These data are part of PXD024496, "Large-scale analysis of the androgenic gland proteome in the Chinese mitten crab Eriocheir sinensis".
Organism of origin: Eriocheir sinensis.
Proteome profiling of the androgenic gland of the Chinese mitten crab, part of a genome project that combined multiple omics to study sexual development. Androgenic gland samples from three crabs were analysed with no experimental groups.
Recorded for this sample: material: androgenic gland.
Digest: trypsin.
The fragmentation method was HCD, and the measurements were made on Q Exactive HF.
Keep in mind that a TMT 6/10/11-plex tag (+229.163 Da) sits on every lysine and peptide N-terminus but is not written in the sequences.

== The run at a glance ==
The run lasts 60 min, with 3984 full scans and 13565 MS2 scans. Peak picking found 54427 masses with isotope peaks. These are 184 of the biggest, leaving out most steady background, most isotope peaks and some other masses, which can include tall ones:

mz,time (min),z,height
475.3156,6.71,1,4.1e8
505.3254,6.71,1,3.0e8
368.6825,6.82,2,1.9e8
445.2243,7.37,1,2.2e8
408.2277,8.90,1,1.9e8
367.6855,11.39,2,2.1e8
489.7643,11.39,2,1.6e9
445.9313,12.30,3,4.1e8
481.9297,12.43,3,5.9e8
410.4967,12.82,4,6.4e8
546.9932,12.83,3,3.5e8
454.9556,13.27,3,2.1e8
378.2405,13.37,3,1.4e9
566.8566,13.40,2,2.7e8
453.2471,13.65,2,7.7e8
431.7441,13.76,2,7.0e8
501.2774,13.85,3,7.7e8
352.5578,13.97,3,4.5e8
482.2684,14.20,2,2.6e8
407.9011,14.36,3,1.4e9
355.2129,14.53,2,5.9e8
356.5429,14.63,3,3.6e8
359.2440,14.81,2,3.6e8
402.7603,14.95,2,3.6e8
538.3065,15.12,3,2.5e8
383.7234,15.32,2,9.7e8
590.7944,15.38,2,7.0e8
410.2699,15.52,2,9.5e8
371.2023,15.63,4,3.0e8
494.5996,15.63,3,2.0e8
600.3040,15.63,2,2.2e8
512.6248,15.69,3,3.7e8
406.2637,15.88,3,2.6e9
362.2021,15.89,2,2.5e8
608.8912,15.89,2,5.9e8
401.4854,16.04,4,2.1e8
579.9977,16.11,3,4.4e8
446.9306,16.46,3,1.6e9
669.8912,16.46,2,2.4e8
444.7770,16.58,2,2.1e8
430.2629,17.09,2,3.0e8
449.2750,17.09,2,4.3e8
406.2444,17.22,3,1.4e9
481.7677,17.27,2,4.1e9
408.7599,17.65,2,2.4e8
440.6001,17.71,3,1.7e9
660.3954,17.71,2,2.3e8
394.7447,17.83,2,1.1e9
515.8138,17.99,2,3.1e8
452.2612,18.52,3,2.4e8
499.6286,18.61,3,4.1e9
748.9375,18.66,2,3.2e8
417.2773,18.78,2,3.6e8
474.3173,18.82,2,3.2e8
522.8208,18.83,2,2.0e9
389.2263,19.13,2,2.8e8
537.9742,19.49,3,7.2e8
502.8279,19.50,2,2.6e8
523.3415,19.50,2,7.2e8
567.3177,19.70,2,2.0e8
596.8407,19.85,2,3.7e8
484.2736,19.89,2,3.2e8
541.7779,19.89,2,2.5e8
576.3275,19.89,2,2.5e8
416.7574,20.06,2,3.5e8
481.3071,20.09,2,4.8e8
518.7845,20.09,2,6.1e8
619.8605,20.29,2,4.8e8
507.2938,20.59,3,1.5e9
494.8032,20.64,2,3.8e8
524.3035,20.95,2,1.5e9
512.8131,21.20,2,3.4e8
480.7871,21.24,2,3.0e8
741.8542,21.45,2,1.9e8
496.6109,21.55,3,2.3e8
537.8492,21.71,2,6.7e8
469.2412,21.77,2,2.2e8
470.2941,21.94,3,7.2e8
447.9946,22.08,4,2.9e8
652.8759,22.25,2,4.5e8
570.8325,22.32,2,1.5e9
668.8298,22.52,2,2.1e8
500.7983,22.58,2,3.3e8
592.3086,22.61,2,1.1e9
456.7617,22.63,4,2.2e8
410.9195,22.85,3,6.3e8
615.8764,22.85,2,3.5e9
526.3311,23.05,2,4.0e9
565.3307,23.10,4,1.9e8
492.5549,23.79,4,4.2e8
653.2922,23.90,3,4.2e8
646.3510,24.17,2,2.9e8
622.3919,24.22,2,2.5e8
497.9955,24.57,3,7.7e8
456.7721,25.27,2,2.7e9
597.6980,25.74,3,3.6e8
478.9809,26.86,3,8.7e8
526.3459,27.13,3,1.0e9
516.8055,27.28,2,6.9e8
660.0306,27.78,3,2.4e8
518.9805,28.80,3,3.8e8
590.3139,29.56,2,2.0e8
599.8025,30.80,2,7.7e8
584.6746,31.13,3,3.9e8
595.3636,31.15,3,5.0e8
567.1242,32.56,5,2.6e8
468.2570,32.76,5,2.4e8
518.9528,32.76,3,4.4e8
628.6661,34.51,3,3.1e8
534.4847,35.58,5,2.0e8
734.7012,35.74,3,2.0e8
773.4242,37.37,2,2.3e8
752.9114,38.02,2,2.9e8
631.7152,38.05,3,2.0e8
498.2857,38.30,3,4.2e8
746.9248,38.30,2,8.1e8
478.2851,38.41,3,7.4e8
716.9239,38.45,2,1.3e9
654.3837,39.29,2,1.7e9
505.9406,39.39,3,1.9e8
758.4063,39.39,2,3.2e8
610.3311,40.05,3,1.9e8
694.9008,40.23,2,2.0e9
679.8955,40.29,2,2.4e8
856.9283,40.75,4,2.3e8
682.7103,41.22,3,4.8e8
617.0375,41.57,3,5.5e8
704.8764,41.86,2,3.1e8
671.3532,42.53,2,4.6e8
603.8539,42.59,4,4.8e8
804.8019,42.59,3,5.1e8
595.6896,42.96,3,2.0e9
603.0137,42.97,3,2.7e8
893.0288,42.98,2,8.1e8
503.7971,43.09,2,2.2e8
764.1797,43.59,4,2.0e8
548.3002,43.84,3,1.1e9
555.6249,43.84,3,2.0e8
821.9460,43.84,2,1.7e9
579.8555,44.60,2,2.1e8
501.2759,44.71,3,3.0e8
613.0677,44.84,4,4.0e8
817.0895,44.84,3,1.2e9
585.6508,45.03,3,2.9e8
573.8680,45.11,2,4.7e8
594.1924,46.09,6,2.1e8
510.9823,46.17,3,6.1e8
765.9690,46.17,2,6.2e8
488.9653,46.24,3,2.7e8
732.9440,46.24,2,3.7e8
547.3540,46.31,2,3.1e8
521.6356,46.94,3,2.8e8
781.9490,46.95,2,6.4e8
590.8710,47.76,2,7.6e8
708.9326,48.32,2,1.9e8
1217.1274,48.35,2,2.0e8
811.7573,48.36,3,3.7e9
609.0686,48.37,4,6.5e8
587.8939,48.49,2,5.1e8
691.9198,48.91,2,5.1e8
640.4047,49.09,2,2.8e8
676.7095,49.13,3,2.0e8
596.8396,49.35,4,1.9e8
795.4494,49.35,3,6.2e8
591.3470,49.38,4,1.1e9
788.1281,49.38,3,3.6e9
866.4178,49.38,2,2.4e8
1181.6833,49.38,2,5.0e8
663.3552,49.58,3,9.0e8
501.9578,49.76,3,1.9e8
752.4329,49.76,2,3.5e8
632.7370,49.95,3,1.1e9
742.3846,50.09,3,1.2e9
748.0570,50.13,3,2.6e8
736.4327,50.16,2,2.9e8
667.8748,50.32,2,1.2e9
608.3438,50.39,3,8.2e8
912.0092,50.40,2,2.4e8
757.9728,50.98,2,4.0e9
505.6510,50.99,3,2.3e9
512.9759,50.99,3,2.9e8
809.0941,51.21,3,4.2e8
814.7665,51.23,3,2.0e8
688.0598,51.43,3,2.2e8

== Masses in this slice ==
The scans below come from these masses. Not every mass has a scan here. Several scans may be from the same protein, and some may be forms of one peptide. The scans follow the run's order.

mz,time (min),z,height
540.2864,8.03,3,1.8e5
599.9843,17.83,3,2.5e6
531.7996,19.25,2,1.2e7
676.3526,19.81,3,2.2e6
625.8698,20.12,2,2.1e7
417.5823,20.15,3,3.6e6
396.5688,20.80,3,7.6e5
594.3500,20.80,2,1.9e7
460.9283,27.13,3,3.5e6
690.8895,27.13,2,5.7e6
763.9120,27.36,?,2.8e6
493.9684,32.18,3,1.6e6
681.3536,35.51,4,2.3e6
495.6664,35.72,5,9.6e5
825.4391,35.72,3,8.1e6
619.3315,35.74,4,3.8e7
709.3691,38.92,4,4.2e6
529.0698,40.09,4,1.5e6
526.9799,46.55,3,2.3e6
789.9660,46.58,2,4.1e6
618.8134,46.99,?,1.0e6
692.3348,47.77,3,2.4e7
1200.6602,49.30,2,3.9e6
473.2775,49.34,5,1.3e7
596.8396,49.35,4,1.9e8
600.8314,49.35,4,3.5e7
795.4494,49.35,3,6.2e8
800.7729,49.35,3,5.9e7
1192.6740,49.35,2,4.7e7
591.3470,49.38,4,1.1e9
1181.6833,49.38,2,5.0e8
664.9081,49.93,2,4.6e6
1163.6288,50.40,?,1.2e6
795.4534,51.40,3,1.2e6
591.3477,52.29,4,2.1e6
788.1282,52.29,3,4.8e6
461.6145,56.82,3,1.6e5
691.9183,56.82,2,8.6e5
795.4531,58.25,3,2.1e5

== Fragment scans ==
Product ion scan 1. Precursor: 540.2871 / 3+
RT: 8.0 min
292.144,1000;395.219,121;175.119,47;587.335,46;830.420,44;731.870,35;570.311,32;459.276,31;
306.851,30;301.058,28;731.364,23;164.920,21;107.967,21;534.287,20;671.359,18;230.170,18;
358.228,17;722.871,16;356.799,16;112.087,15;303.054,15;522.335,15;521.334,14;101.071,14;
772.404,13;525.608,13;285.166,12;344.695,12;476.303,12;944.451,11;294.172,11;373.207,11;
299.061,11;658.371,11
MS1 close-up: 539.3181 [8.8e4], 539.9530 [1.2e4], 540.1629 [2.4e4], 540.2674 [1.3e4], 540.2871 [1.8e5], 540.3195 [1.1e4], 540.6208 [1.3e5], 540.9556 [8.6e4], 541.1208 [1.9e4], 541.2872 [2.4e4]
Interpreted peaks: b2 +TQ (459.28), b4 +AG (587.34), b5 +A (658.37), y2-H2O (285.17), y8-NH3 (944.45), b4-NH3 (570.31), precursor-H2O(3+) (534.29), imm(Q) (101.07), imm(R-NH3) (112.09), whole tag (230.17)
Sequence: TQAGAINQESSRQ
P(correct): 50%
Other candidates: something else (50%)

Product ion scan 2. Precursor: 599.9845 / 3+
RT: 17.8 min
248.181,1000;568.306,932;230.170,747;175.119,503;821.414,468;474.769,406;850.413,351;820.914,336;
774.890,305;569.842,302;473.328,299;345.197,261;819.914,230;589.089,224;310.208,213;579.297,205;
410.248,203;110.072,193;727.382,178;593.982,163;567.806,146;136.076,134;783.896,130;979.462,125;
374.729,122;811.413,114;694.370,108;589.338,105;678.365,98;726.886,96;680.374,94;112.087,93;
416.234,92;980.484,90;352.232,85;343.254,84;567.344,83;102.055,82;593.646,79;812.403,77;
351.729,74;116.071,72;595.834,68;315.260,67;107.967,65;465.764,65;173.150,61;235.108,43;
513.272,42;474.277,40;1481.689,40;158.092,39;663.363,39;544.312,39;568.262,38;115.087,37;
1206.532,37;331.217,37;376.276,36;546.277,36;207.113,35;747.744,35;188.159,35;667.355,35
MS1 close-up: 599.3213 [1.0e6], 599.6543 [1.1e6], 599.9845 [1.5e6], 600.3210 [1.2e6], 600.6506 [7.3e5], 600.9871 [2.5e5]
Interpreted peaks: y1 +R (175.12), y3(2+) +SK (310.21), y4(2+) +Q[Deamidated] (374.73), y5(2+) +A (410.25), y6(2+) +E (474.77), y11(2+) (727.38), b1 +D (345.20), b2 +A (416.23), b3 +Y (579.30), b4 +V (678.37), b6 +GD (850.41), b7 +E (979.46), y1-NH3 (158.09), y6-H2O(2+) (465.76), precursor-H2O(3+) (593.98), imm(E) (102.06), imm(R-NH3) (112.09), imm(Y) (136.08), whole tag (230.17)
Sequence: DAYVGDEAQ[Deamidated]SKR
P(correct): 98%
Other candidates: none in contention

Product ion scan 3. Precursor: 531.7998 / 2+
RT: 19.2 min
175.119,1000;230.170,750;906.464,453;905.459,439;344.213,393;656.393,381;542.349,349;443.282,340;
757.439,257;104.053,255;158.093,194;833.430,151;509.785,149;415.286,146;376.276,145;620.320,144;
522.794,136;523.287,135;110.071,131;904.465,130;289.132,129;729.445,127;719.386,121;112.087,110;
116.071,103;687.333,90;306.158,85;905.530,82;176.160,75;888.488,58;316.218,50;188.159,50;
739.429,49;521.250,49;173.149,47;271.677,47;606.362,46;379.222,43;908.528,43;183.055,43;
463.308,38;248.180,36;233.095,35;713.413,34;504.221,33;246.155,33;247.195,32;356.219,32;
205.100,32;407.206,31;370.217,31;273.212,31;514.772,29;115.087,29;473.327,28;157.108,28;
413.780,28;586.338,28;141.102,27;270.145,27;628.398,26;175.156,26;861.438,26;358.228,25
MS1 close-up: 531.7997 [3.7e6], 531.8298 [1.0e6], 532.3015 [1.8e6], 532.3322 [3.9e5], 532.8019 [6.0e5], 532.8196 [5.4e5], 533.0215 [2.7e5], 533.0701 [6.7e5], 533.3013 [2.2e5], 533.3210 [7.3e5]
Interpreted peaks: y1 +R (175.12), y2 +M (306.16), y3 +T (407.21), y4 +N (521.25), y5 +V (620.32), y6 +V (719.39), b1 +N (344.21), b2 +V (443.28), b3 +V (542.35), b4 +N (656.39), b5 +T (757.44), b6 +M (888.49), y1-H2O (157.11), y1-NH3 (158.09), y2-NH3 (289.13), y4-NH3 (504.22), b5-H2O (739.43), a1 (316.22), a2 (415.29), a4 (628.40), a5 (729.45), precursor-H2O(2+) (522.79), precursor-NH3(2+) (523.29), internal TM-CO (205.10), internal TM (233.10), imm(M) (104.05), imm(R-NH3) (112.09), whole tag (230.17)
Sequence: NVVNTMR
P(correct): 99%
Other candidates: none in contention

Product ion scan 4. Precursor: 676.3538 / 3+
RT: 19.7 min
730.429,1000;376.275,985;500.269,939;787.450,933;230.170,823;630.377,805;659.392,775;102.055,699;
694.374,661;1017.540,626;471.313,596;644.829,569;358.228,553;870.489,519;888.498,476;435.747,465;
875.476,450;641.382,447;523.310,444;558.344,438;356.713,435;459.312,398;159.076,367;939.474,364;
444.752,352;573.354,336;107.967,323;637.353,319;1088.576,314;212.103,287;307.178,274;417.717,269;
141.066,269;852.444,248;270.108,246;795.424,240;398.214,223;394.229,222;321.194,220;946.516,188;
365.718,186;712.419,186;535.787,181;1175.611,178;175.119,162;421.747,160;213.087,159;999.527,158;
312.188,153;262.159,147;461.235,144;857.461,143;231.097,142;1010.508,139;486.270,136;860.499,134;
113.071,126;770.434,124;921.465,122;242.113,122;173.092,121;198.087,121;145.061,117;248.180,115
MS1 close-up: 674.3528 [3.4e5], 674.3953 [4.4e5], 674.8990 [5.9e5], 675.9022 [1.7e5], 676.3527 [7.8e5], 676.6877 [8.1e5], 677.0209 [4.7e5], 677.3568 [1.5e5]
Interpreted peaks: y1 +K (376.28), y2 +M[Oxidation] (523.31), y2(2+) (262.16), y3 +N (637.35), y4 +G (694.37), y5 +T (795.42), y5(2+) (398.21), y6 +G (852.44), y7 +S (939.47), y8 +A (1010.51), b1 +Q (358.23), b2 +I (471.31), b3 +S (558.34), b4 +T (659.39), b5 +A (730.43), b6 +G (787.45), b7 +T (888.50), b8 +E (1017.54), b9 +A (1088.58), b10 +S (1175.61), y2-CH4SO (459.31), y3-CH4SO (573.35), y4-CH4SO (630.38), y6-H2O(2+) (417.72), y7-CH4SO (875.48), y7-H2O (921.47), y7-H2O(2+) (461.24), y8-CH4SO (946.52), b4-H2O (641.38), b5-H2O (712.42), b7-H2O (870.49), b8-H2O (999.53), a7 (860.50), internal GT-H2O (141.07), internal SG (145.06), internal GT (159.08), internal TA (173.09), internal TE-H2O (213.09), internal TE (231.10), imm(E) (102.06), whole tag (230.17)
Sequence: QISTAGTEASGTGNM[Oxidation]K
P(correct): 99%
Other candidates: none in contention

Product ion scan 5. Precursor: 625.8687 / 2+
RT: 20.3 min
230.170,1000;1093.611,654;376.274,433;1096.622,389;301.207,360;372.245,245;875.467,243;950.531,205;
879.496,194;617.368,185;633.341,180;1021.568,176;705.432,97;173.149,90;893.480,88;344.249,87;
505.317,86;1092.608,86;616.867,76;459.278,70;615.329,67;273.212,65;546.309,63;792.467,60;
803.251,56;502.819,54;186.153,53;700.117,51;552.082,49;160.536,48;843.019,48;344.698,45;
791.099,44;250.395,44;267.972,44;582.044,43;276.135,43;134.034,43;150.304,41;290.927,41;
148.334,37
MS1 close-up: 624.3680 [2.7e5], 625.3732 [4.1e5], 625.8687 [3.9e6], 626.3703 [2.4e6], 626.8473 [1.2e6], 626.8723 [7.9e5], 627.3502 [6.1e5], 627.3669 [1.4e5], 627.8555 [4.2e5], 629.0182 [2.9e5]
Interpreted peaks: y1 +K (376.27), y2 +E (505.32), y4 +SL (705.43), y5 +S (792.47), y6 +S (879.50), y7 +A (950.53), b1 +A (301.21), b2 +A (372.25), b3 +S (459.28), b4 +S (546.31), b5 +S (633.34), b7 +LE (875.47), b5-H2O (615.33), a1 (273.21), a2 (344.25), precursor-H2O(2+) (616.87), whole tag (230.17)
Sequence: AASSSLEK
P(correct): 99%
Other candidates: none in contention

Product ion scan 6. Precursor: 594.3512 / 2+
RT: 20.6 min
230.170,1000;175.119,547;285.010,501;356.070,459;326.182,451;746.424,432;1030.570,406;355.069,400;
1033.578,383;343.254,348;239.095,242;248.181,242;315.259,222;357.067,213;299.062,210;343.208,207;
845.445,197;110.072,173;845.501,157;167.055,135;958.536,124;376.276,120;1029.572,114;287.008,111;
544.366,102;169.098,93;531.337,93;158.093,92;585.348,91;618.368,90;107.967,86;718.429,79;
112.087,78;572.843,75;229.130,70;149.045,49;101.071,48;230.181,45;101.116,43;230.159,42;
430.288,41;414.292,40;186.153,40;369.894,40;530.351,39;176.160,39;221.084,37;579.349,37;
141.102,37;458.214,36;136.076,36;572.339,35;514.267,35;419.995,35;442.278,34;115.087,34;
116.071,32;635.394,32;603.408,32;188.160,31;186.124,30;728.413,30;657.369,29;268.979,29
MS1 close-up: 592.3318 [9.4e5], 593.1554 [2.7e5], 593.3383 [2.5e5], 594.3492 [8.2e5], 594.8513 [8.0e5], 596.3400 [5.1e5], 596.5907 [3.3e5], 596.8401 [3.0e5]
Interpreted peaks: y1 +R (175.12), y3 +PA (343.21), y4 +V (442.28), y6 +SQ (657.37), y8 +ST (845.45), b1 +L (343.25), b2 +S (430.29), b3 +T (531.34), b4 +S (618.37), b5 +Q (746.42), b6 +V (845.50), y1-NH3 (158.09), y2-NH3 (229.13), y3-NH3 (326.18), b5-H2O (728.41), a1 (315.26), a5 (718.43), precursor-H2O(2+) (585.35), imm(Q) (101.07), imm(R-NH3) (112.09), whole tag (230.17)
Sequence: LSTSQVPAR
P(correct): 99%
Other candidates: none in contention

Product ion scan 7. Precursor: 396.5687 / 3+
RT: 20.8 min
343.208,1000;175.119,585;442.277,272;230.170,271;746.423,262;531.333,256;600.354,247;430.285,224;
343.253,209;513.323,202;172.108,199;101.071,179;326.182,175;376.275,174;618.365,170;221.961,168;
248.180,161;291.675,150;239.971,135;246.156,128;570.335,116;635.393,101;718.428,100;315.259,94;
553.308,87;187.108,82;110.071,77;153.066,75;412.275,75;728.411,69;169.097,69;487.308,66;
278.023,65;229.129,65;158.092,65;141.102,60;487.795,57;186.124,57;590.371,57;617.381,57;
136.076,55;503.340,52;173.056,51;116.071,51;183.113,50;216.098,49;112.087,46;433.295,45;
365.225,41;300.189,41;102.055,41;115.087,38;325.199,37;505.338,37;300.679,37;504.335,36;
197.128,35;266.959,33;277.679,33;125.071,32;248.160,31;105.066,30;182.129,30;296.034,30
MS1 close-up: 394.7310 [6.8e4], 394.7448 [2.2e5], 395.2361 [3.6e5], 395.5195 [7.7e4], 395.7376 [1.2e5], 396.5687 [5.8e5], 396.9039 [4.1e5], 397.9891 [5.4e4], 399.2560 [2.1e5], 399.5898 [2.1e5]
Same neutral mass as scan 6, in a different charge state and at about the same time. Shared peaks include that scan's b1, b2, b3, b4, b5, y1, y3 and y4.
Interpreted peaks: y1 +R (175.12), y2 +A (246.16), y3 +P (343.21), y3(2+) (172.11), y4 +V (442.28), y5 +Q (570.34), b1 +L (343.25), b2 +S (430.29), b3 +T (531.33), b4 +S (618.37), b5 +Q (746.42), y1-NH3 (158.09), y2-NH3 (229.13), y3-H2O (325.20), y3-NH3 (326.18), y5-NH3 (553.31), b2-H2O (412.28), b3-H2O (513.32), b4-H2O (600.35), b5-H2O (728.41), a1 (315.26), a3 (503.34), a4 (590.37), a5 (718.43), internal PA-CO (141.10), internal PA (169.10), internal VP (197.13), internal SQ (216.10), imm(Q) (101.07), imm(R-NH3) (112.09), whole tag (230.17)
Sequence: LSTSQVPAR
P(correct): 99%
Other candidates: none in contention

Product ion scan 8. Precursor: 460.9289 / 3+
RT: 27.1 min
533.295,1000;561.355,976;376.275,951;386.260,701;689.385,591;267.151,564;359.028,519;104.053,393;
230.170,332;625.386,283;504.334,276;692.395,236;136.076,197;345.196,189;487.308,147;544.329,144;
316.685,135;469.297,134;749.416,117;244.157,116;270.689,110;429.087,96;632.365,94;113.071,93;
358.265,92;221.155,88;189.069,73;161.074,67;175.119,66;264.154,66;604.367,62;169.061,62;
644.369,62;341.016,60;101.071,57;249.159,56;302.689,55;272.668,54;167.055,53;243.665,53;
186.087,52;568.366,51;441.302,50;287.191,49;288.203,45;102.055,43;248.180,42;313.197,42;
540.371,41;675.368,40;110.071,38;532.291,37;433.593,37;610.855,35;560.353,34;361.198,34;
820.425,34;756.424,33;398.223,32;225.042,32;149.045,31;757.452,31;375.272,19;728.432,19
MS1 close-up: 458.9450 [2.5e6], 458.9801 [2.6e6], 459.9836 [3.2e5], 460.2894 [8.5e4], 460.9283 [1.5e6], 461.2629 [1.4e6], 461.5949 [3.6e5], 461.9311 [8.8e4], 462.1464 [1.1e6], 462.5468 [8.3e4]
Interpreted peaks: y1 +K (376.28), y2 +Q (504.33), y3 +G (561.36), y4 +M (692.40), y5 +G (749.42), b1 +G (287.19), b2 +V (386.26), b3 +M[Oxidation] (533.30), b4 +V (632.37), b5 +G (689.39), b6 +M (820.43), y2-NH3 (487.31), y2-NH3(2+) (244.16), y3-NH3 (544.33), y3-NH3(2+) (272.67), y4-NH3 (675.37), b3-CH4SO (469.30), b4-CH4SO (568.37), b5-CH4SO (625.39), b6-CH4SO (756.42), a2 (358.27), a4 (604.37), internal GM-CO (161.07), internal GQ (186.09), internal GM (189.07), imm(Q) (101.07), imm(M) (104.05), whole tag (230.17)
Sequence: GVM[Oxidation]VGMGQK
P(correct): 99%
Other candidates: none in contention

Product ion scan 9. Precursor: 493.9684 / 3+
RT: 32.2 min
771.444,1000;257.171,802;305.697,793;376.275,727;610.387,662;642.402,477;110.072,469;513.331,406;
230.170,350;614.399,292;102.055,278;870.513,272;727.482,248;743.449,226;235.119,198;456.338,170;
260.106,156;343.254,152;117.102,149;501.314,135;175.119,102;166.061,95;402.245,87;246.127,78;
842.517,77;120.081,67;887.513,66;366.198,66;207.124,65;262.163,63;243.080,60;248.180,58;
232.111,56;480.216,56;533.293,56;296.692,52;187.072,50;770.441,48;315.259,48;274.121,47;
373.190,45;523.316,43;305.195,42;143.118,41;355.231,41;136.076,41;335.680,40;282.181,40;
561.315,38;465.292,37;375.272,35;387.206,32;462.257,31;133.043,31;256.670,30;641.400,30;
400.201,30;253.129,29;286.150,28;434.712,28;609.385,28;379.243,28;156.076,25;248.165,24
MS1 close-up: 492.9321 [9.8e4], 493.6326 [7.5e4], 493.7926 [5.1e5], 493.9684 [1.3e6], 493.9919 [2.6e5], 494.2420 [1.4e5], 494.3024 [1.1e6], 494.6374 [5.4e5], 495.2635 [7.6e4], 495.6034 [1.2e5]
Interpreted peaks: y1 +K (376.28), y2 +H (513.33), y2(2+) (257.17), y3 +P (610.39), y3(2+) (305.70), y4(2+) +V (355.23), b1 +L (343.25), b2 +I (456.34), b4 +GE (642.40), b5 +E (771.44), b6 +V (870.51), a1 (315.26), a5 (743.45), a6 (842.52), internal GE (187.07), internal PH-CO (207.12), internal PH (235.12), imm(E) (102.06), imm(H) (110.07), whole tag (230.17)
Sequence: LIGEEVPHK
P(correct): 99%
Other candidates: none in contention

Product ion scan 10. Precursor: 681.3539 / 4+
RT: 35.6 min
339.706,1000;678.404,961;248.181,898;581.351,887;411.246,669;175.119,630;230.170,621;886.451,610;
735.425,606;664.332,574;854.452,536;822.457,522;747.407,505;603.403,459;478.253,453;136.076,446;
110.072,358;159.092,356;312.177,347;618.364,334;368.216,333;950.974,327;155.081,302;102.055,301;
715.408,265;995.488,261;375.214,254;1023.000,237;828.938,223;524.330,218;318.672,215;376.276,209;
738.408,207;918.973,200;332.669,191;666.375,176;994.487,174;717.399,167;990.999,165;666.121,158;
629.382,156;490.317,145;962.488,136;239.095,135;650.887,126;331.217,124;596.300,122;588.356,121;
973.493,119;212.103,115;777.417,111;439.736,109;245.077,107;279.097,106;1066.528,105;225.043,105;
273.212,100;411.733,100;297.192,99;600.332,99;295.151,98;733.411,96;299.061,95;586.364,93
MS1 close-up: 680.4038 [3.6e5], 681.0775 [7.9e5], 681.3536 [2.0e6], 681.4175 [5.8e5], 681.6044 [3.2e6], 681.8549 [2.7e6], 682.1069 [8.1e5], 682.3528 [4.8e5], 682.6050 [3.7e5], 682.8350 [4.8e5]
Interpreted peaks: y1 +R (175.12), y2 +H (312.18), y3 +V (411.25), y4 +I (524.33), y5 +G (581.35), y6 +P (678.40), y6(2+) (339.71), y7 +G (735.43), y7(2+) (368.22), y8 +S (822.46), y8(2+) (411.73), y10 +DE (1066.53), y15(2+) (973.49), b1 +T (331.22), b2 +M[Oxidation] (478.25), b3 +W (664.33), b4 +I (777.42), b6(2+) +TK (618.36), b8(2+) +EE (747.41), b9(2+) +Y (828.94), b10(2+) +D (886.45), b11(2+) +E (950.97), b12(2+) +S (994.49), b13(2+) +G (1023.00), y2-NH3 (295.15), b3-CH4SO (600.33), b8-H2O(2+) (738.41), internal GP (155.08), internal GPG (212.10), internal DE (245.08), internal YD (279.10), internal TKE (588.36), internal TKEE (717.40), imm(E) (102.06), imm(H) (110.07), imm(Y) (136.08), imm(W) (159.09), whole tag (230.17)
Sequence: TM[Oxidation]WITKEEYDESGPGIVHR
P(correct): 99%
Other candidates: none in contention

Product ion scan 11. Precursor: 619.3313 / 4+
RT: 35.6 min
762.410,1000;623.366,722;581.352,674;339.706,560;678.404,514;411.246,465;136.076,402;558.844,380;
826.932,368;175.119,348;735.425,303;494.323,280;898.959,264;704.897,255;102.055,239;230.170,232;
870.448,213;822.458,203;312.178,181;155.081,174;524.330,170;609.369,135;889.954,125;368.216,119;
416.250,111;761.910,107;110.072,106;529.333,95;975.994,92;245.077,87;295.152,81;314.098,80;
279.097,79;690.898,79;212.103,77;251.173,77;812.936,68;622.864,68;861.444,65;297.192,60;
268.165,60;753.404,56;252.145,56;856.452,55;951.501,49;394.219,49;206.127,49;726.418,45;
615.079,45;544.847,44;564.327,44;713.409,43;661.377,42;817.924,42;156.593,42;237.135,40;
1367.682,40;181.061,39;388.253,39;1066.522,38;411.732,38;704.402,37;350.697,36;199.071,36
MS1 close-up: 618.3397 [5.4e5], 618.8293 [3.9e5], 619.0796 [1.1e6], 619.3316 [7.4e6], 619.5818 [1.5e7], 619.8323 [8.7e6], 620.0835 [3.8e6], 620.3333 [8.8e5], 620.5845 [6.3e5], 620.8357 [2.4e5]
Compared with scan 10, this peptide measures about 248.09 Da lighter. The peaks in common include scan 10's y5, y6, y6(2+), y7, y7(2+), y8, y8(2+) and y10. Shifted by that mass, divided by the ion's charge: that scan's b3 to 416.25 (b1 here), b4 to 529.33 (b2 here), b6(2+) to 494.32 (b4(2+) here), b8(2+) to 623.37 (b6(2+) here), b9(2+) to 704.90 (b7(2+) here).
Interpreted peaks: y1 +R (175.12), y2 +H (312.18), y2(2+) (156.59), y3 +V (411.25), y3(2+) (206.13), y4 +I (524.33), y5 +G (581.35), y6 +P (678.40), y6(2+) (339.71), y7 +G (735.43), y7(2+) (368.22), y8 +S (822.46), y8(2+) (411.73), y9 +E (951.50), y10 +D (1066.52), b1 +W (416.25), b2 +I (529.33), b4(2+) +TK (494.32), b5(2+) +E (558.84), b6(2+) +E (623.37), b7(2+) +Y (704.90), b8(2+) +D (762.41), b9(2+) +E (826.93), b10(2+) +S (870.45), b11(2+) +G (898.96), b13(2+) +PG (975.99), y2-NH3 (295.15), y3-NH3 (394.22), y5-NH3 (564.33), y6-NH3 (661.38), b8-H2O(2+) (753.40), b9-H2O(2+) (817.92), b10-H2O(2+) (861.44), b11-H2O(2+) (889.95), a1 (388.25), precursor-NH3(4+) (615.08), internal GP (155.08), internal GPG (212.10), internal VH (237.14), internal DE (245.08), internal PGI (268.17), internal YD (279.10), imm(E) (102.06), imm(H) (110.07), imm(Y) (136.08), whole tag (230.17)
Sequence: WITKEEYDESGPGIVHR
P(correct): 99%
Other candidates: none in contention

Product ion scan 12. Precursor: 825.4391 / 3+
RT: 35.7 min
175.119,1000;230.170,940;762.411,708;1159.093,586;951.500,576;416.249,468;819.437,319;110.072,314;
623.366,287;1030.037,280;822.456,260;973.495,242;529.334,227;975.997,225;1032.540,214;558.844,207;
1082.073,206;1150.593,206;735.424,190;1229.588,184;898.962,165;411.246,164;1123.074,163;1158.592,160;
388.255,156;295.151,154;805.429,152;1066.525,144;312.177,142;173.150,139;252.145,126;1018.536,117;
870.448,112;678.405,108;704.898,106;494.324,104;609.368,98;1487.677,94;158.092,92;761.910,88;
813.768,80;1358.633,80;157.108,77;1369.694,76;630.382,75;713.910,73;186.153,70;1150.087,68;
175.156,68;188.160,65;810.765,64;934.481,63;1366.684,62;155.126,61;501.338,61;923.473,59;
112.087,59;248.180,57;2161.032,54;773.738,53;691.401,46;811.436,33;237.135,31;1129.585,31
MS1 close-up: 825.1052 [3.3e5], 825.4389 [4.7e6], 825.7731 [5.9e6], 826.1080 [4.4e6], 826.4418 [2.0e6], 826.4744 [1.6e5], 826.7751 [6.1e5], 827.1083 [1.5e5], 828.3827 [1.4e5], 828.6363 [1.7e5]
Same neutral mass as scan 11, at another charge and at about the same time. Shared peaks include scan 11's y1, y2, y3, y6, y7, y8, y9 and y10.
Interpreted peaks: y1 +R (175.12), y2 +H (312.18), y3 +V (411.25), y6 +PGI (678.41), y7 +G (735.42), y8 +S (822.46), y9 +E (951.50), y10 +D (1066.53), y11 +Y (1229.59), y12 +E (1358.63), y13 +E (1487.68), y15(2+) +TK (973.50), y16(2+) +I (1030.04), b1 +W (416.25), b2 +I (529.33), b3 +T (630.38), b4(2+) +K (494.32), b5(2+) +E (558.84), b6(2+) +E (623.37), b7(2+) +Y (704.90), b8(2+) +D (762.41), b10(2+) +ES (870.45), b11(2+) +G (898.96), b13(2+) +PG (976.00), b14(2+) +I (1032.54), b15(2+) +V (1082.07), b16(2+) +H (1150.59), y1-H2O (157.11), y1-NH3 (158.09), y2-NH3 (295.15), y8-NH3 (805.43), y9-NH3 (934.48), a1 (388.26), a2 (501.34), precursor-H2O(3+) (819.44), internal VH (237.14), imm(H) (110.07), imm(R-NH3) (112.09), whole tag (230.17)
Sequence: WITKEEYDESGPGIVHR
P(correct): 99%
Other candidates: none in contention

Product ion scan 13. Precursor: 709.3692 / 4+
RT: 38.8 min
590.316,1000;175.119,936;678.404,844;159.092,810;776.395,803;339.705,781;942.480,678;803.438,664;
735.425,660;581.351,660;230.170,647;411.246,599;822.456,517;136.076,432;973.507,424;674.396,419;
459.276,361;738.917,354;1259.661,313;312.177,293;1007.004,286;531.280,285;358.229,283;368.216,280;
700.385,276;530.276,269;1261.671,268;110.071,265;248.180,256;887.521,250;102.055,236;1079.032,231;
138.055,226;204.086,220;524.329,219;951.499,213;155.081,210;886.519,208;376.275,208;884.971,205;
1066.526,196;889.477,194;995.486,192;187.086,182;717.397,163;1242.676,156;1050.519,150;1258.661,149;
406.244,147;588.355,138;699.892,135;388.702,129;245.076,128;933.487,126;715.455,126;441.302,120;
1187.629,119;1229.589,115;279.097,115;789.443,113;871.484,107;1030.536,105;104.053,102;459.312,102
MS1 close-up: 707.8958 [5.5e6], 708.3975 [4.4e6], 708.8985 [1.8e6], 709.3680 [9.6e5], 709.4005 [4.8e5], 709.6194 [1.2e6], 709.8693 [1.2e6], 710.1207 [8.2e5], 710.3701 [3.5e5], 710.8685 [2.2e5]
Against scan 11, the neutral mass is about 360.15 Da heavier. The peaks in common include that scan's y5, y6, y6(2+), y7, y7(2+), y8, y9 and y10. Shifted by that mass, divided by the ion's charge: scan 11's b1 to 776.40 (b4 here), b2 to 889.48 (b5 here), b4(2+) to 674.40 (b7(2+) here), b5(2+) to 738.92 (b8(2+) here), b6(2+) to 803.44 (b9(2+) here).
Interpreted peaks: y1 +R (175.12), y2 +H (312.18), y3 +V (411.25), y4 +I (524.33), y5 +G (581.35), y6 +P (678.40), y6(2+) (339.71), y7 +G (735.43), y7(2+) (368.22), y8 +S (822.46), y9 +E (951.50), y10 +D (1066.53), y11 +Y (1229.59), b1 +Q (358.23), b2 +T (459.28), b3 +M (590.32), b4 +W (776.40), b5 +I (889.48), b7(2+) +TK (674.40), b8(2+) +E (738.92), b9(2+) +E (803.44), b10(2+) +Y (884.97), b11(2+) +D (942.48), b12(2+) +E (1007.00), b13(2+) +S (1050.52), b14(2+) +G (1079.03), y9-H2O (933.49), internal GP (155.08), internal DE (245.08), internal YD (279.10), internal TK-H2O (441.30), internal TK (459.31), internal TKE (588.36), internal TKEE (717.40), imm(E) (102.06), imm(M) (104.05), imm(H) (110.07), imm(Y) (136.08), imm(W) (159.09), whole tag (230.17)
Sequence: QTMWITKEEYDESGPGIVHR
P(correct): 99%
Other candidates: none in contention

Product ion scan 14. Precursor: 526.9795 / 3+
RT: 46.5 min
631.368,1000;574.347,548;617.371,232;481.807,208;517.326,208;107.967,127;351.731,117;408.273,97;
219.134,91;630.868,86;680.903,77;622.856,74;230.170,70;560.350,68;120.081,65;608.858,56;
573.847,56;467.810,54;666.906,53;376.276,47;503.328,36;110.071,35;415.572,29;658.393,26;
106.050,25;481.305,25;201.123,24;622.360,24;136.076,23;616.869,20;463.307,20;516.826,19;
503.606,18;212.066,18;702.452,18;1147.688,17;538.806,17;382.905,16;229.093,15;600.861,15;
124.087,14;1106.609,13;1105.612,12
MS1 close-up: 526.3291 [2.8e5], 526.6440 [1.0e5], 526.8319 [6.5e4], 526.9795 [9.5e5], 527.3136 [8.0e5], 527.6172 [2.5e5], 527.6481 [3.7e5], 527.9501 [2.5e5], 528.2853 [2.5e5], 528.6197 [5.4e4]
Interpreted peaks: y1 +S (106.05), y2 +L (219.13), b2 +KD (702.45), b2(2+) (351.73), b3(2+) +L (408.27), b4(2+) +F (481.81), b5(2+) +A (517.33), b6 +N (1147.69), b6(2+) (574.35), b7(2+) +N (631.37), b8(2+) +V (680.90), y2-H2O (201.12), b7-H2O(2+) (622.36), b7-NH3(2+) (622.86), internal NN (229.09), imm(F) (120.08), whole tag (230.17)
Sequence: KDLFANNVLS
P(correct): 99%
Other candidates: none in contention

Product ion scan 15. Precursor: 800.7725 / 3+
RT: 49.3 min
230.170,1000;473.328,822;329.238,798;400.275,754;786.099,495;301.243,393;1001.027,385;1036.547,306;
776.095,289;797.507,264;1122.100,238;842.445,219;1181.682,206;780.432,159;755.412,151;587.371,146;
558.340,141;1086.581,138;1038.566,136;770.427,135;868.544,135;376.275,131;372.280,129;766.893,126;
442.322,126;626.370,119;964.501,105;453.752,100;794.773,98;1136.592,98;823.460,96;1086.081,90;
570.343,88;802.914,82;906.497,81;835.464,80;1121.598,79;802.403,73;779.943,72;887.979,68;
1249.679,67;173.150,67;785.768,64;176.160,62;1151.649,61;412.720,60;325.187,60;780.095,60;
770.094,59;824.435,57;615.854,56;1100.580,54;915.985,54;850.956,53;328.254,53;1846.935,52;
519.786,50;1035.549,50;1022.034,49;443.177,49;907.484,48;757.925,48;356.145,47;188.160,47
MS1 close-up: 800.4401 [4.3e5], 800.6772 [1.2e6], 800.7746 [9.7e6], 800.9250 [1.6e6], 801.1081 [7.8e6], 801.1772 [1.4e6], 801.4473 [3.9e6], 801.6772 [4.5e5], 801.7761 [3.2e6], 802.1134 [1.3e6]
Interpreted peaks: y1 +K (376.28), y2 +P (473.33), y3 +N (587.37), y5 +PL (797.51), y6 +A (868.54), y8 +TE[Cation:Ca] (1136.59), y12(2+) (779.94), y13(2+) +S (823.46), y14(2+) +E (887.98), y16(2+) +PE (1001.03), y17(2+) +A (1036.55), b1 +V (329.24), b2 +A (400.28), b4 +PE (626.37), b5 +E (755.41), b6 +S (842.45), b8 +PV (1038.57), b9 +L (1151.65), y3-NH3 (570.34), b6-H2O (824.44), a1 (301.24), a2 (372.28), precursor-H2O(3+) (794.77), internal PLN (325.19), internal PEE (356.15), internal PEES (443.18), whole tag (230.17)
Sequence: VAPEESPVLLTEAPLNPK, carrying a calcium ion in place of two protons (+37.947 Da) at an undetermined site
P(correct): 90%
Other candidates: none in contention

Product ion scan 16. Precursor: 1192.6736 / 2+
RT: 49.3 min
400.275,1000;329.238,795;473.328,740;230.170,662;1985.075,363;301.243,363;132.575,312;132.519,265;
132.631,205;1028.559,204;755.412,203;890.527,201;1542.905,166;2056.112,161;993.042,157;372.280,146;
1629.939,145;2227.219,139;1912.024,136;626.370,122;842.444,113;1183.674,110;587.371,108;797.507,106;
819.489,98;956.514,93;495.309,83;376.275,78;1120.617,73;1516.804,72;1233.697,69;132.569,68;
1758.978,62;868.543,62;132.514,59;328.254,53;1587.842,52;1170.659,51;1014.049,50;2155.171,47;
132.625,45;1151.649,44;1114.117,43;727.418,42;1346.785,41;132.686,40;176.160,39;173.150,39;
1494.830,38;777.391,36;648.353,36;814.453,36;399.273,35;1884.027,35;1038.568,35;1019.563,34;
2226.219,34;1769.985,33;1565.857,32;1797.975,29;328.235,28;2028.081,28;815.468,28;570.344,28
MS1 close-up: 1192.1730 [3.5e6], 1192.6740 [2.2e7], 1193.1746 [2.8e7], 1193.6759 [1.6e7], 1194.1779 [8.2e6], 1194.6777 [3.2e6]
Relative to scan 15, the neutral mass is about 15.96 Da lighter. Shared peaks include scan 15's b6, b8, b9, y1, y2, y3, y5 and y6. Shifted by that mass, divided by the ion's charge: scan 15's y8 to 1120.62, y13(2+) to 815.47, y16(2+) to 993.04, y17(2+) to 1028.56.
Interpreted peaks: y1 +K (376.28), y2 +P (473.33), y3 +N (587.37), y5 +PL (797.51), y6 +A (868.54), y7 +E[Cation:Na] (1019.56), y8 +T (1120.62), y9 +L (1233.70), y10 +L (1346.79), y12 +PV (1542.91), y13 +S (1629.94), y13(2+) (815.47), y14 +E (1758.98), y16 +PE (1985.08), y16(2+) (993.04), y17 +A (2056.11), y17(2+) (1028.56), b1 +V (329.24), b2 +A (400.28), b4 +PE (626.37), b5 +E (755.41), b6 +S (842.44), b8 +PV (1038.57), b9 +L (1151.65), b12 +LTE[Cation:Na] (1516.80), b13 +A (1587.84), b15 +PL (1797.98), b16 +N (1912.02), y3-NH3 (570.34), a1 (301.24), a2 (372.28), a5 (727.42), a6 (814.45), a15 (1769.99), a16 (1884.03), precursor-H2O(2+) (1183.67), whole tag (230.17)
Sequence: VAPEESPVLLTEAPLNPK + a sodium ion in place of a proton (+21.982 Da) (site open)
P(correct): 90%
Other candidates: none in contention

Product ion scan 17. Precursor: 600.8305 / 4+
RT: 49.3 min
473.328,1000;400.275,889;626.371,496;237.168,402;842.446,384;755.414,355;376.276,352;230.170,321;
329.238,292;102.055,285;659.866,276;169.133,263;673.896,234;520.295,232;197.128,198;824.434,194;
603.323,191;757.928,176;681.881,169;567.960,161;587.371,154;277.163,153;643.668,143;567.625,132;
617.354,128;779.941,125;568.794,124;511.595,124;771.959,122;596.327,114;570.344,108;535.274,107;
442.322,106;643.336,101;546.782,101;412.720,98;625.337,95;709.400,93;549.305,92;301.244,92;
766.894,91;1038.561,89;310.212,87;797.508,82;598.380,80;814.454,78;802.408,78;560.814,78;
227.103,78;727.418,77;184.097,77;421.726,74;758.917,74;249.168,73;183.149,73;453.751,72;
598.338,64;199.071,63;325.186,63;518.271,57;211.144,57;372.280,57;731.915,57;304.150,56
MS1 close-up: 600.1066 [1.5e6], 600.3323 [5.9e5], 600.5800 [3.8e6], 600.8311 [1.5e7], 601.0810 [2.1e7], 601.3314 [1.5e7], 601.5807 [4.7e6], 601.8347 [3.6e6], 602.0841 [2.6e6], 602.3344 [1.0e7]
Same neutral mass as scan 15, in a different charge state and at about the same time. Recurring here: scan 15's b5, b6, b8, y1, y2, y3, y5 and y12(2+).
Interpreted peaks: y1 +K (376.28), y2 +P (473.33), y2(2+) (237.17), y3 +N (587.37), y5 +PL (797.51), y7(2+) +E[Cation:Ca]A (518.27), y8(2+) +T (568.79), y9(2+) +L (625.34), y10(2+) +L (681.88), y12(2+) +PV (779.94), b1 +V (329.24), b2 +A (400.28), b4 +PE (626.37), b5 +E (755.41), b6 +S (842.45), b8 +PV (1038.56), y3-NH3 (570.34), y13-H2O(2+) (814.45), b6-H2O (824.43), a1 (301.24), a2 (372.28), a4 (598.38), a5 (727.42), precursor-H2O(4+) (596.33), internal PV-CO (169.13), internal PL-CO (183.15), internal PV (197.13), internal PL (211.14), internal PE (227.10), internal PVL (310.21), internal PLN (325.19), imm(E) (102.06), whole tag (230.17)
Sequence: VAPEESPVLLTEAPLNPK plus a calcium ion in place of two protons (+37.947 Da), site not determined
P(correct): 90%
Other candidates: none in contention

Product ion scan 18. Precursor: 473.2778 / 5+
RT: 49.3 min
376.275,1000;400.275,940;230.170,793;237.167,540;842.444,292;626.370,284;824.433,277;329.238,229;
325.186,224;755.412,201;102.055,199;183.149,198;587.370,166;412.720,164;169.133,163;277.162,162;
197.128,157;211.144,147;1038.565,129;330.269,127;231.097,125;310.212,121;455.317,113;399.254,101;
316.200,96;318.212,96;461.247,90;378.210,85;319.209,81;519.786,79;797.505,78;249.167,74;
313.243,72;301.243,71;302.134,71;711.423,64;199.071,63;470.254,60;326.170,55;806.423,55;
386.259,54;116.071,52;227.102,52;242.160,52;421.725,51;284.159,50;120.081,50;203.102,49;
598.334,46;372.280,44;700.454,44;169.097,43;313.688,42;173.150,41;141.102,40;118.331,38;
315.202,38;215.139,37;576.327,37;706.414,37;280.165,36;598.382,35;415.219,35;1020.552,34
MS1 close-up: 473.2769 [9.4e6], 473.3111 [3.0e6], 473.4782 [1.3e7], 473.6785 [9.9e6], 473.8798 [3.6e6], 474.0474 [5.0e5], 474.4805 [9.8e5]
Against scan 16, the neutral mass is about 21.98 Da lighter. Recurring here: scan 16's b2, b4, b5, b6, b8, y1, y3 and y5.
Interpreted peaks: y1 +K (376.28), y2(2+) +P (237.17), y3 +N (587.37), y4 +L (700.45), y5 +P (797.51), y5(2+) (399.25), b1 +V (329.24), b2 +A (400.28), b4 +PE (626.37), b5 +E (755.41), b6 +S (842.44), b8 +PV (1038.57), y2-H2O (455.32), b6-H2O (824.43), b8-H2O (1020.55), a1 (301.24), a2 (372.28), internal AP-CO (141.10), internal AP (169.10), internal PV-CO (169.13), internal PL-CO (183.15), internal PV (197.13), internal TE-CO (203.10), internal PL (211.14), internal LT (215.14), internal PE (227.10), internal TE (231.10), internal SPV (284.16), internal TEA (302.13), internal PVL (310.21), internal PLN (325.19), internal LTEA (415.22), imm(E) (102.06), whole tag (230.17)
Sequence: VAPEESPVLLTEAPLNPK
P(correct): 99%
Other candidates: none in contention

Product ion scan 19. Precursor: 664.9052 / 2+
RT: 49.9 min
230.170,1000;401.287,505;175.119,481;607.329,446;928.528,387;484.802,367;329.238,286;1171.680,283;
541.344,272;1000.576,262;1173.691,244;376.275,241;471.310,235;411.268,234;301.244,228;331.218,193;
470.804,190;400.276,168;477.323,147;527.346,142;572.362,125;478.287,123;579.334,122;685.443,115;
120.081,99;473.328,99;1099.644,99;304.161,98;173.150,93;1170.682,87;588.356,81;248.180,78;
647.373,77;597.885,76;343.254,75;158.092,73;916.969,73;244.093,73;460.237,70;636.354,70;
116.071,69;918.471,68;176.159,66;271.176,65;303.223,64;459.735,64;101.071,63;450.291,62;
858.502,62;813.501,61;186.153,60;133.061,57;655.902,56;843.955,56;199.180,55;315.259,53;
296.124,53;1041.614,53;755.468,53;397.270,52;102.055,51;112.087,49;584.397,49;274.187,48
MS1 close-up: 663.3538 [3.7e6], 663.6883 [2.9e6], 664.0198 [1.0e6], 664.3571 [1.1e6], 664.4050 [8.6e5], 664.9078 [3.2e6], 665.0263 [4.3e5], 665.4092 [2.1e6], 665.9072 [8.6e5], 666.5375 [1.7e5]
Interpreted peaks: y1 +R (175.12), y3 +II (401.29), y7 (858.50), y9 +AA (1000.58), b1 +V (329.24), b2 +A (400.28), b3 +A (471.31), b4 +T (572.36), b5 +L (685.44), b6 +Q (813.50), b7 +D (928.53), b8 +I (1041.61), y1-NH3 (158.09), y2-NH3 (271.18), a1 (301.24), precursor-H2O(2+) (655.90), imm(Q) (101.07), imm(R-NH3) (112.09), whole tag (230.17)
Sequence: VAATLQDIIR
P(correct): 99%
Other candidates: none in contention

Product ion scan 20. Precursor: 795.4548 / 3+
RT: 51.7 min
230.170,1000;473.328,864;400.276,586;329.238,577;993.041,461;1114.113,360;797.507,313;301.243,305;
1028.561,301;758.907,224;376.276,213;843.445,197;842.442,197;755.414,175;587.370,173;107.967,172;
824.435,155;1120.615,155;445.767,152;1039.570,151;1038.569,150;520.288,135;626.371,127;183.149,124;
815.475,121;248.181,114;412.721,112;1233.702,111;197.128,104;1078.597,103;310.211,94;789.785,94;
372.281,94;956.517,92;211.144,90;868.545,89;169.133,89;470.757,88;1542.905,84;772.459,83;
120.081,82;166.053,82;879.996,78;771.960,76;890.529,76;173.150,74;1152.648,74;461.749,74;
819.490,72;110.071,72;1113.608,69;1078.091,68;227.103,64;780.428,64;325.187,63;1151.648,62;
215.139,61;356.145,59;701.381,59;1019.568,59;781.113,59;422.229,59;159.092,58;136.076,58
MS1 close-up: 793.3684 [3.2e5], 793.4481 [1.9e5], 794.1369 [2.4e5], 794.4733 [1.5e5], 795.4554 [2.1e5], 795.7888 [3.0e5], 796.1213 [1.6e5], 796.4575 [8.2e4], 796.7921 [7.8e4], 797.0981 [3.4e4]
The same neutral mass as scan 16, in a different charge state, but 2 min later. The peaks in common include scan 16's y6, y7, y8, y9, y12, y13(2+), y16(2+) and y17(2+).
Interpreted peaks: y1 +K (376.28), y2 +P (473.33), y3 +N (587.37), y5 +PL (797.51), y6 +A (868.55), y7 +E[Cation:Na] (1019.57), y8 +T (1120.62), y9 +L (1233.70), y12 +PVL (1542.91), y12(2+) (771.96), y13(2+) +S (815.48), y14(2+) +E (880.00), y16(2+) +PE (993.04), y17(2+) +A (1028.56), b1 +V (329.24), b2 +A (400.28), b4 +PE (626.37), b5 +E (755.41), b6 +S (842.44), b8 +PV (1038.57), b9 +L (1151.65), b6-H2O (824.44), a1 (301.24), a2 (372.28), precursor-NH3(3+) (789.79), internal PV-CO (169.13), internal PL-CO (183.15), internal PV (197.13), internal PL (211.14), internal LT (215.14), internal PE (227.10), internal PVL (310.21), internal PLN (325.19), internal PEE (356.15), whole tag (230.17), y12(2+) 13C (772.46), b6 13C (843.45), b8 13C (1039.57), b9 13C (1152.65)
Sequence: VAPEESPVLLTEAPLNPK + a sodium ion in place of a proton (+21.982 Da) (site open)
P(correct): 90%
Other candidates: none in contention

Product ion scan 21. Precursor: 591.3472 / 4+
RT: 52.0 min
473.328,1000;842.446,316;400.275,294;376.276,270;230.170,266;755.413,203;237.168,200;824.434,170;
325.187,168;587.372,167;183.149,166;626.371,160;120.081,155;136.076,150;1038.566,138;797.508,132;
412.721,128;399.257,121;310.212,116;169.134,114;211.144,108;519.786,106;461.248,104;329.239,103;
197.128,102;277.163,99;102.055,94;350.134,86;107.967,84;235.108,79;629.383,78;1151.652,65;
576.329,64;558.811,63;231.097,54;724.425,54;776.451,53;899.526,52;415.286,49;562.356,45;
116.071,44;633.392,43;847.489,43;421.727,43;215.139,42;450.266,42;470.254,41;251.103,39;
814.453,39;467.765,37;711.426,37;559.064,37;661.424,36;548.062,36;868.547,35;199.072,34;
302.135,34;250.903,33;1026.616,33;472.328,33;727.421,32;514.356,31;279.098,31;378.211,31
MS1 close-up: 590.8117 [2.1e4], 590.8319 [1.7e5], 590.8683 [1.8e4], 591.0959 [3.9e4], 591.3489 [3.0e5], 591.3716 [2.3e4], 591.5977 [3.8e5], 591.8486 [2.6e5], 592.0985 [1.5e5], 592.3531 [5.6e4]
Same neutral mass as scan 18, at another charge, but 3 min later. Recurring here: that scan's b5, b6, b8, y1, y2(2+), y3, y5 and y5(2+).
Interpreted peaks: y1 +K (376.28), y2 +P (473.33), y2(2+) (237.17), y3 +N (587.37), y5 +PL (797.51), y5(2+) (399.26), y6 +A (868.55), b1 +V (329.24), b2 +A (400.28), b4 +PE (626.37), b5 +E (755.41), b6 +S (842.45), b8 +PV (1038.57), b9 +L (1151.65), b6-H2O (824.43), a5 (727.42), a6 (814.45), internal PV-CO (169.13), internal PL-CO (183.15), internal PV (197.13), internal PL (211.14), internal LT (215.14), internal TE (231.10), internal TEA (302.14), internal PVL (310.21), internal PLN (325.19), imm(E) (102.06), whole tag (230.17)
Sequence: VAPEESPVLLTEAPLNPK
P(correct): 99%
Other candidates: none in contention

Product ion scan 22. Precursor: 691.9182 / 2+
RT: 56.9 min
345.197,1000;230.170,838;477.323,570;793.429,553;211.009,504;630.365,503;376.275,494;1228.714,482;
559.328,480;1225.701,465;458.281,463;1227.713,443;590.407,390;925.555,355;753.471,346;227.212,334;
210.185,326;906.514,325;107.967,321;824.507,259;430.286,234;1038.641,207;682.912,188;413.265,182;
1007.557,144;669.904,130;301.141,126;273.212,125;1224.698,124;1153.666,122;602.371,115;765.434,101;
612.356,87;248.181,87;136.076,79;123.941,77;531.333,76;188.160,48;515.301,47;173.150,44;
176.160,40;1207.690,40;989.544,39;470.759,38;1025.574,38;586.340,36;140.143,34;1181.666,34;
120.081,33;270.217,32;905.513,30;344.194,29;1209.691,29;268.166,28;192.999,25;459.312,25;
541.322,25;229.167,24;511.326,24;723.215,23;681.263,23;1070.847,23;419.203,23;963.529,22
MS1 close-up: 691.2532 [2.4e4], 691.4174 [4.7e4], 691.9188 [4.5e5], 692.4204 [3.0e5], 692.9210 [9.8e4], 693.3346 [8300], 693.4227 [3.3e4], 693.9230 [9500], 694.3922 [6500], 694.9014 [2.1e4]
Interpreted peaks: y1 +K (376.28), y2 +T (477.32), y3 +L (590.41), y4 +Y (753.47), y5 +A (824.51), y6 +T (925.56), y7 +L (1038.64), b1 +D (345.20), b2 +L (458.28), b3 +T (559.33), b4 +A (630.37), b5 +Y (793.43), b6 +L (906.51), b7 +T (1007.56), y2-H2O (459.31), b3-H2O (541.32), b4-H2O (612.36), b7-H2O (989.54), a2 (430.29), a3 (531.33), a4 (602.37), a5 (765.43), precursor-H2O(2+) (682.91), imm(Y) (136.08), whole tag (230.17)
Sequence: DLTAYLTK
P(correct): 98%
Other candidates: none in contention

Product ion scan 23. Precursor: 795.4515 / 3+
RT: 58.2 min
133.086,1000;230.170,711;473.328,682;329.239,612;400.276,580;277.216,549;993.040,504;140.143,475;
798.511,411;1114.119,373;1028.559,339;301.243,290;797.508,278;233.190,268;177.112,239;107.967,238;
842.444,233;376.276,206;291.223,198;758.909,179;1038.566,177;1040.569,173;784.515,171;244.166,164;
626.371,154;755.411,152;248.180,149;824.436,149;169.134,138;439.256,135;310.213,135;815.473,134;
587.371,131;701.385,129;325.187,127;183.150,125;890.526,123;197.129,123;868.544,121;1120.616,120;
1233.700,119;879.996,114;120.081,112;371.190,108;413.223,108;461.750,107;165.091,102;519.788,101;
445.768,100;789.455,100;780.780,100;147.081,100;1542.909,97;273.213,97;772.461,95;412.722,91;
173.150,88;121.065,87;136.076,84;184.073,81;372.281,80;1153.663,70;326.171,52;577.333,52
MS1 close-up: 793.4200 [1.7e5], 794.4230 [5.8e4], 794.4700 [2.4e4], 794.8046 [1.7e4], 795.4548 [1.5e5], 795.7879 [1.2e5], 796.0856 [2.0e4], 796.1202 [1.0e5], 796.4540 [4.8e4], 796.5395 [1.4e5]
Same neutral mass as scan 16, at another charge, but 9 min later. Shared peaks include that scan's y5, y6, y8, y9, y12, y13(2+), y16(2+) and y17(2+).
Interpreted peaks: y1 +K (376.28), y2 +P (473.33), y3 +N (587.37), y5 +PL (797.51), y6 +A (868.54), y8 +TE[Cation:Na] (1120.62), y9 +L (1233.70), y12 +PVL (1542.91), y13(2+) +S (815.47), y14(2+) +E (880.00), y16(2+) +PE (993.04), y17(2+) +A (1028.56), b1 +V (329.24), b2 +A (400.28), b4 +PE (626.37), b5 +E (755.41), b6 +S (842.44), b8 +PV (1038.57), b6-H2O (824.44), a1 (301.24), a2 (372.28), precursor-H2O(3+) (789.46), internal PVL (310.21), internal PLN (325.19), whole tag (230.17)
Sequence: VAPEESPVLLTEAPLNPK and a sodium ion in place of a proton (+21.982 Da), position not fixed by the fragments
P(correct): 90%
Other candidates: none in contention

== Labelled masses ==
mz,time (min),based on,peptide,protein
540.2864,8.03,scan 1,TQAGAINQESSRQ (only a guess),"ADP-ribosyl cyclase/cyclic ADP-ribose hydrolase (A0A0R5AX55), if the peptide is right"
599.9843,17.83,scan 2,DAYVGDEAQ[Deamidated]SKR,ActSK1
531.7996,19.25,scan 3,NVVNTMR,"PYGM of Oryctolagus cuniculus, a contaminant"
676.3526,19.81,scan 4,QISTAGTEASGTGNM[Oxidation]K,"PYGM of Oryctolagus cuniculus, a contaminant"
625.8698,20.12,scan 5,AASSSLEK,ActSK1
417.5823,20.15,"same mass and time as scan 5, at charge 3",AASSSLEK,ActSK1
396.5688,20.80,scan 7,LSTSQVPAR,Carnitine O-acetyltransferase (A0A3S7SHI6)
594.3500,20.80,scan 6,LSTSQVPAR,Carnitine O-acetyltransferase (A0A3S7SHI6)
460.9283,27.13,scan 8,GVM[Oxidation]VGMGQK,ActSK1
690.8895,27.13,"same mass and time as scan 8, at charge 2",GVM[Oxidation]VGMGQK,ActSK1
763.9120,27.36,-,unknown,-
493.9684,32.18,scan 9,LIGEEVPHK,ADP-ribosyl cyclase/cyclic ADP-ribose hydrolase (A0A0R5AX55)
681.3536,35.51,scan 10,TM[Oxidation]WITKEEYDESGPGIVHR,ActSK1
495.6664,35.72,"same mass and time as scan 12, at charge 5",WITKEEYDESGPGIVHR,ActSK1
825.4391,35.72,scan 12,WITKEEYDESGPGIVHR,ActSK1
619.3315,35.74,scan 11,WITKEEYDESGPGIVHR,ActSK1
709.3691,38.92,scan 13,QTMWITKEEYDESGPGIVHR,ActSK1
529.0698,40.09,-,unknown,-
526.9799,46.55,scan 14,KDLFANNVLS,ActSK1
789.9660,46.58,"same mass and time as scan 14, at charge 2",KDLFANNVLS,ActSK1
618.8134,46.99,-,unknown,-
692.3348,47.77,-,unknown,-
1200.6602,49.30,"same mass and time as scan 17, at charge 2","VAPEESPVLLTEAPLNPK, carrying a calcium ion in place of two protons (+37.947 Da) at an undetermined site",ActSK1
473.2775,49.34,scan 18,VAPEESPVLLTEAPLNPK,ActSK1
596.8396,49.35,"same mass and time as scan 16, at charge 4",VAPEESPVLLTEAPLNPK + a sodium ion in place of a proton (+21.982 Da) (site open),ActSK1
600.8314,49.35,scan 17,VAPEESPVLLTEAPLNPK with a calcium ion in place of two protons (+37.947 Da) (unlocalised),ActSK1
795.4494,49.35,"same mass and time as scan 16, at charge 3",VAPEESPVLLTEAPLNPK with a sodium ion in place of a proton (+21.982 Da); the site is not settled,ActSK1
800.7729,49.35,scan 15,VAPEESPVLLTEAPLNPK with a calcium ion in place of two protons (+37.947 Da); the site is not settled,ActSK1
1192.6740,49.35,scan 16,VAPEESPVLLTEAPLNPK with a sodium ion in place of a proton (+21.982 Da); the site is not settled,ActSK1
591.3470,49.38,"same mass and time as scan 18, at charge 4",VAPEESPVLLTEAPLNPK,ActSK1
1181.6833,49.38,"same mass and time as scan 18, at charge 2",VAPEESPVLLTEAPLNPK,ActSK1
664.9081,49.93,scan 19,VAATLQDIIR,"PYGM of Oryctolagus cuniculus, a contaminant"
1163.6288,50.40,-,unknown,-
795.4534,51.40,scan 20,VAPEESPVLLTEAPLNPK with a sodium ion in place of a proton (+21.982 Da) (unlocalised),ActSK1
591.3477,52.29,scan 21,VAPEESPVLLTEAPLNPK,ActSK1
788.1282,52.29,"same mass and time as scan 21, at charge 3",VAPEESPVLLTEAPLNPK,ActSK1
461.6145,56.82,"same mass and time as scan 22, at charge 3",DLTAYLTK,ActSK1
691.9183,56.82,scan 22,DLTAYLTK,ActSK1
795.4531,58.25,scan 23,"VAPEESPVLLTEAPLNPK and a sodium ion in place of a proton (+21.982 Da), position not fixed by the fragments",ActSK1

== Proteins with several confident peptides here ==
- Scans 2, 5, 8, 10, 11, 12, 13, 14, 15, 16, 17, 18, 20, 21, 22 and 23: 9 peptides of Skeletal muscle actin 1 (ActSK1, A0A0B5J9E4, Eriocheir sinensis). These scans cover residues 43-63, 97-114, 185-192, 232-239, 292-301 and 354-373 of its 376 residues.
- Scans 3, 4 and 19: 3 peptides of Glycogen phosphorylase, muscle form (PYGM, P00489, Oryctolagus cuniculus), a common contaminant. These scans cover residues 237-243, 301-310 and 666-681 of its 843 residues.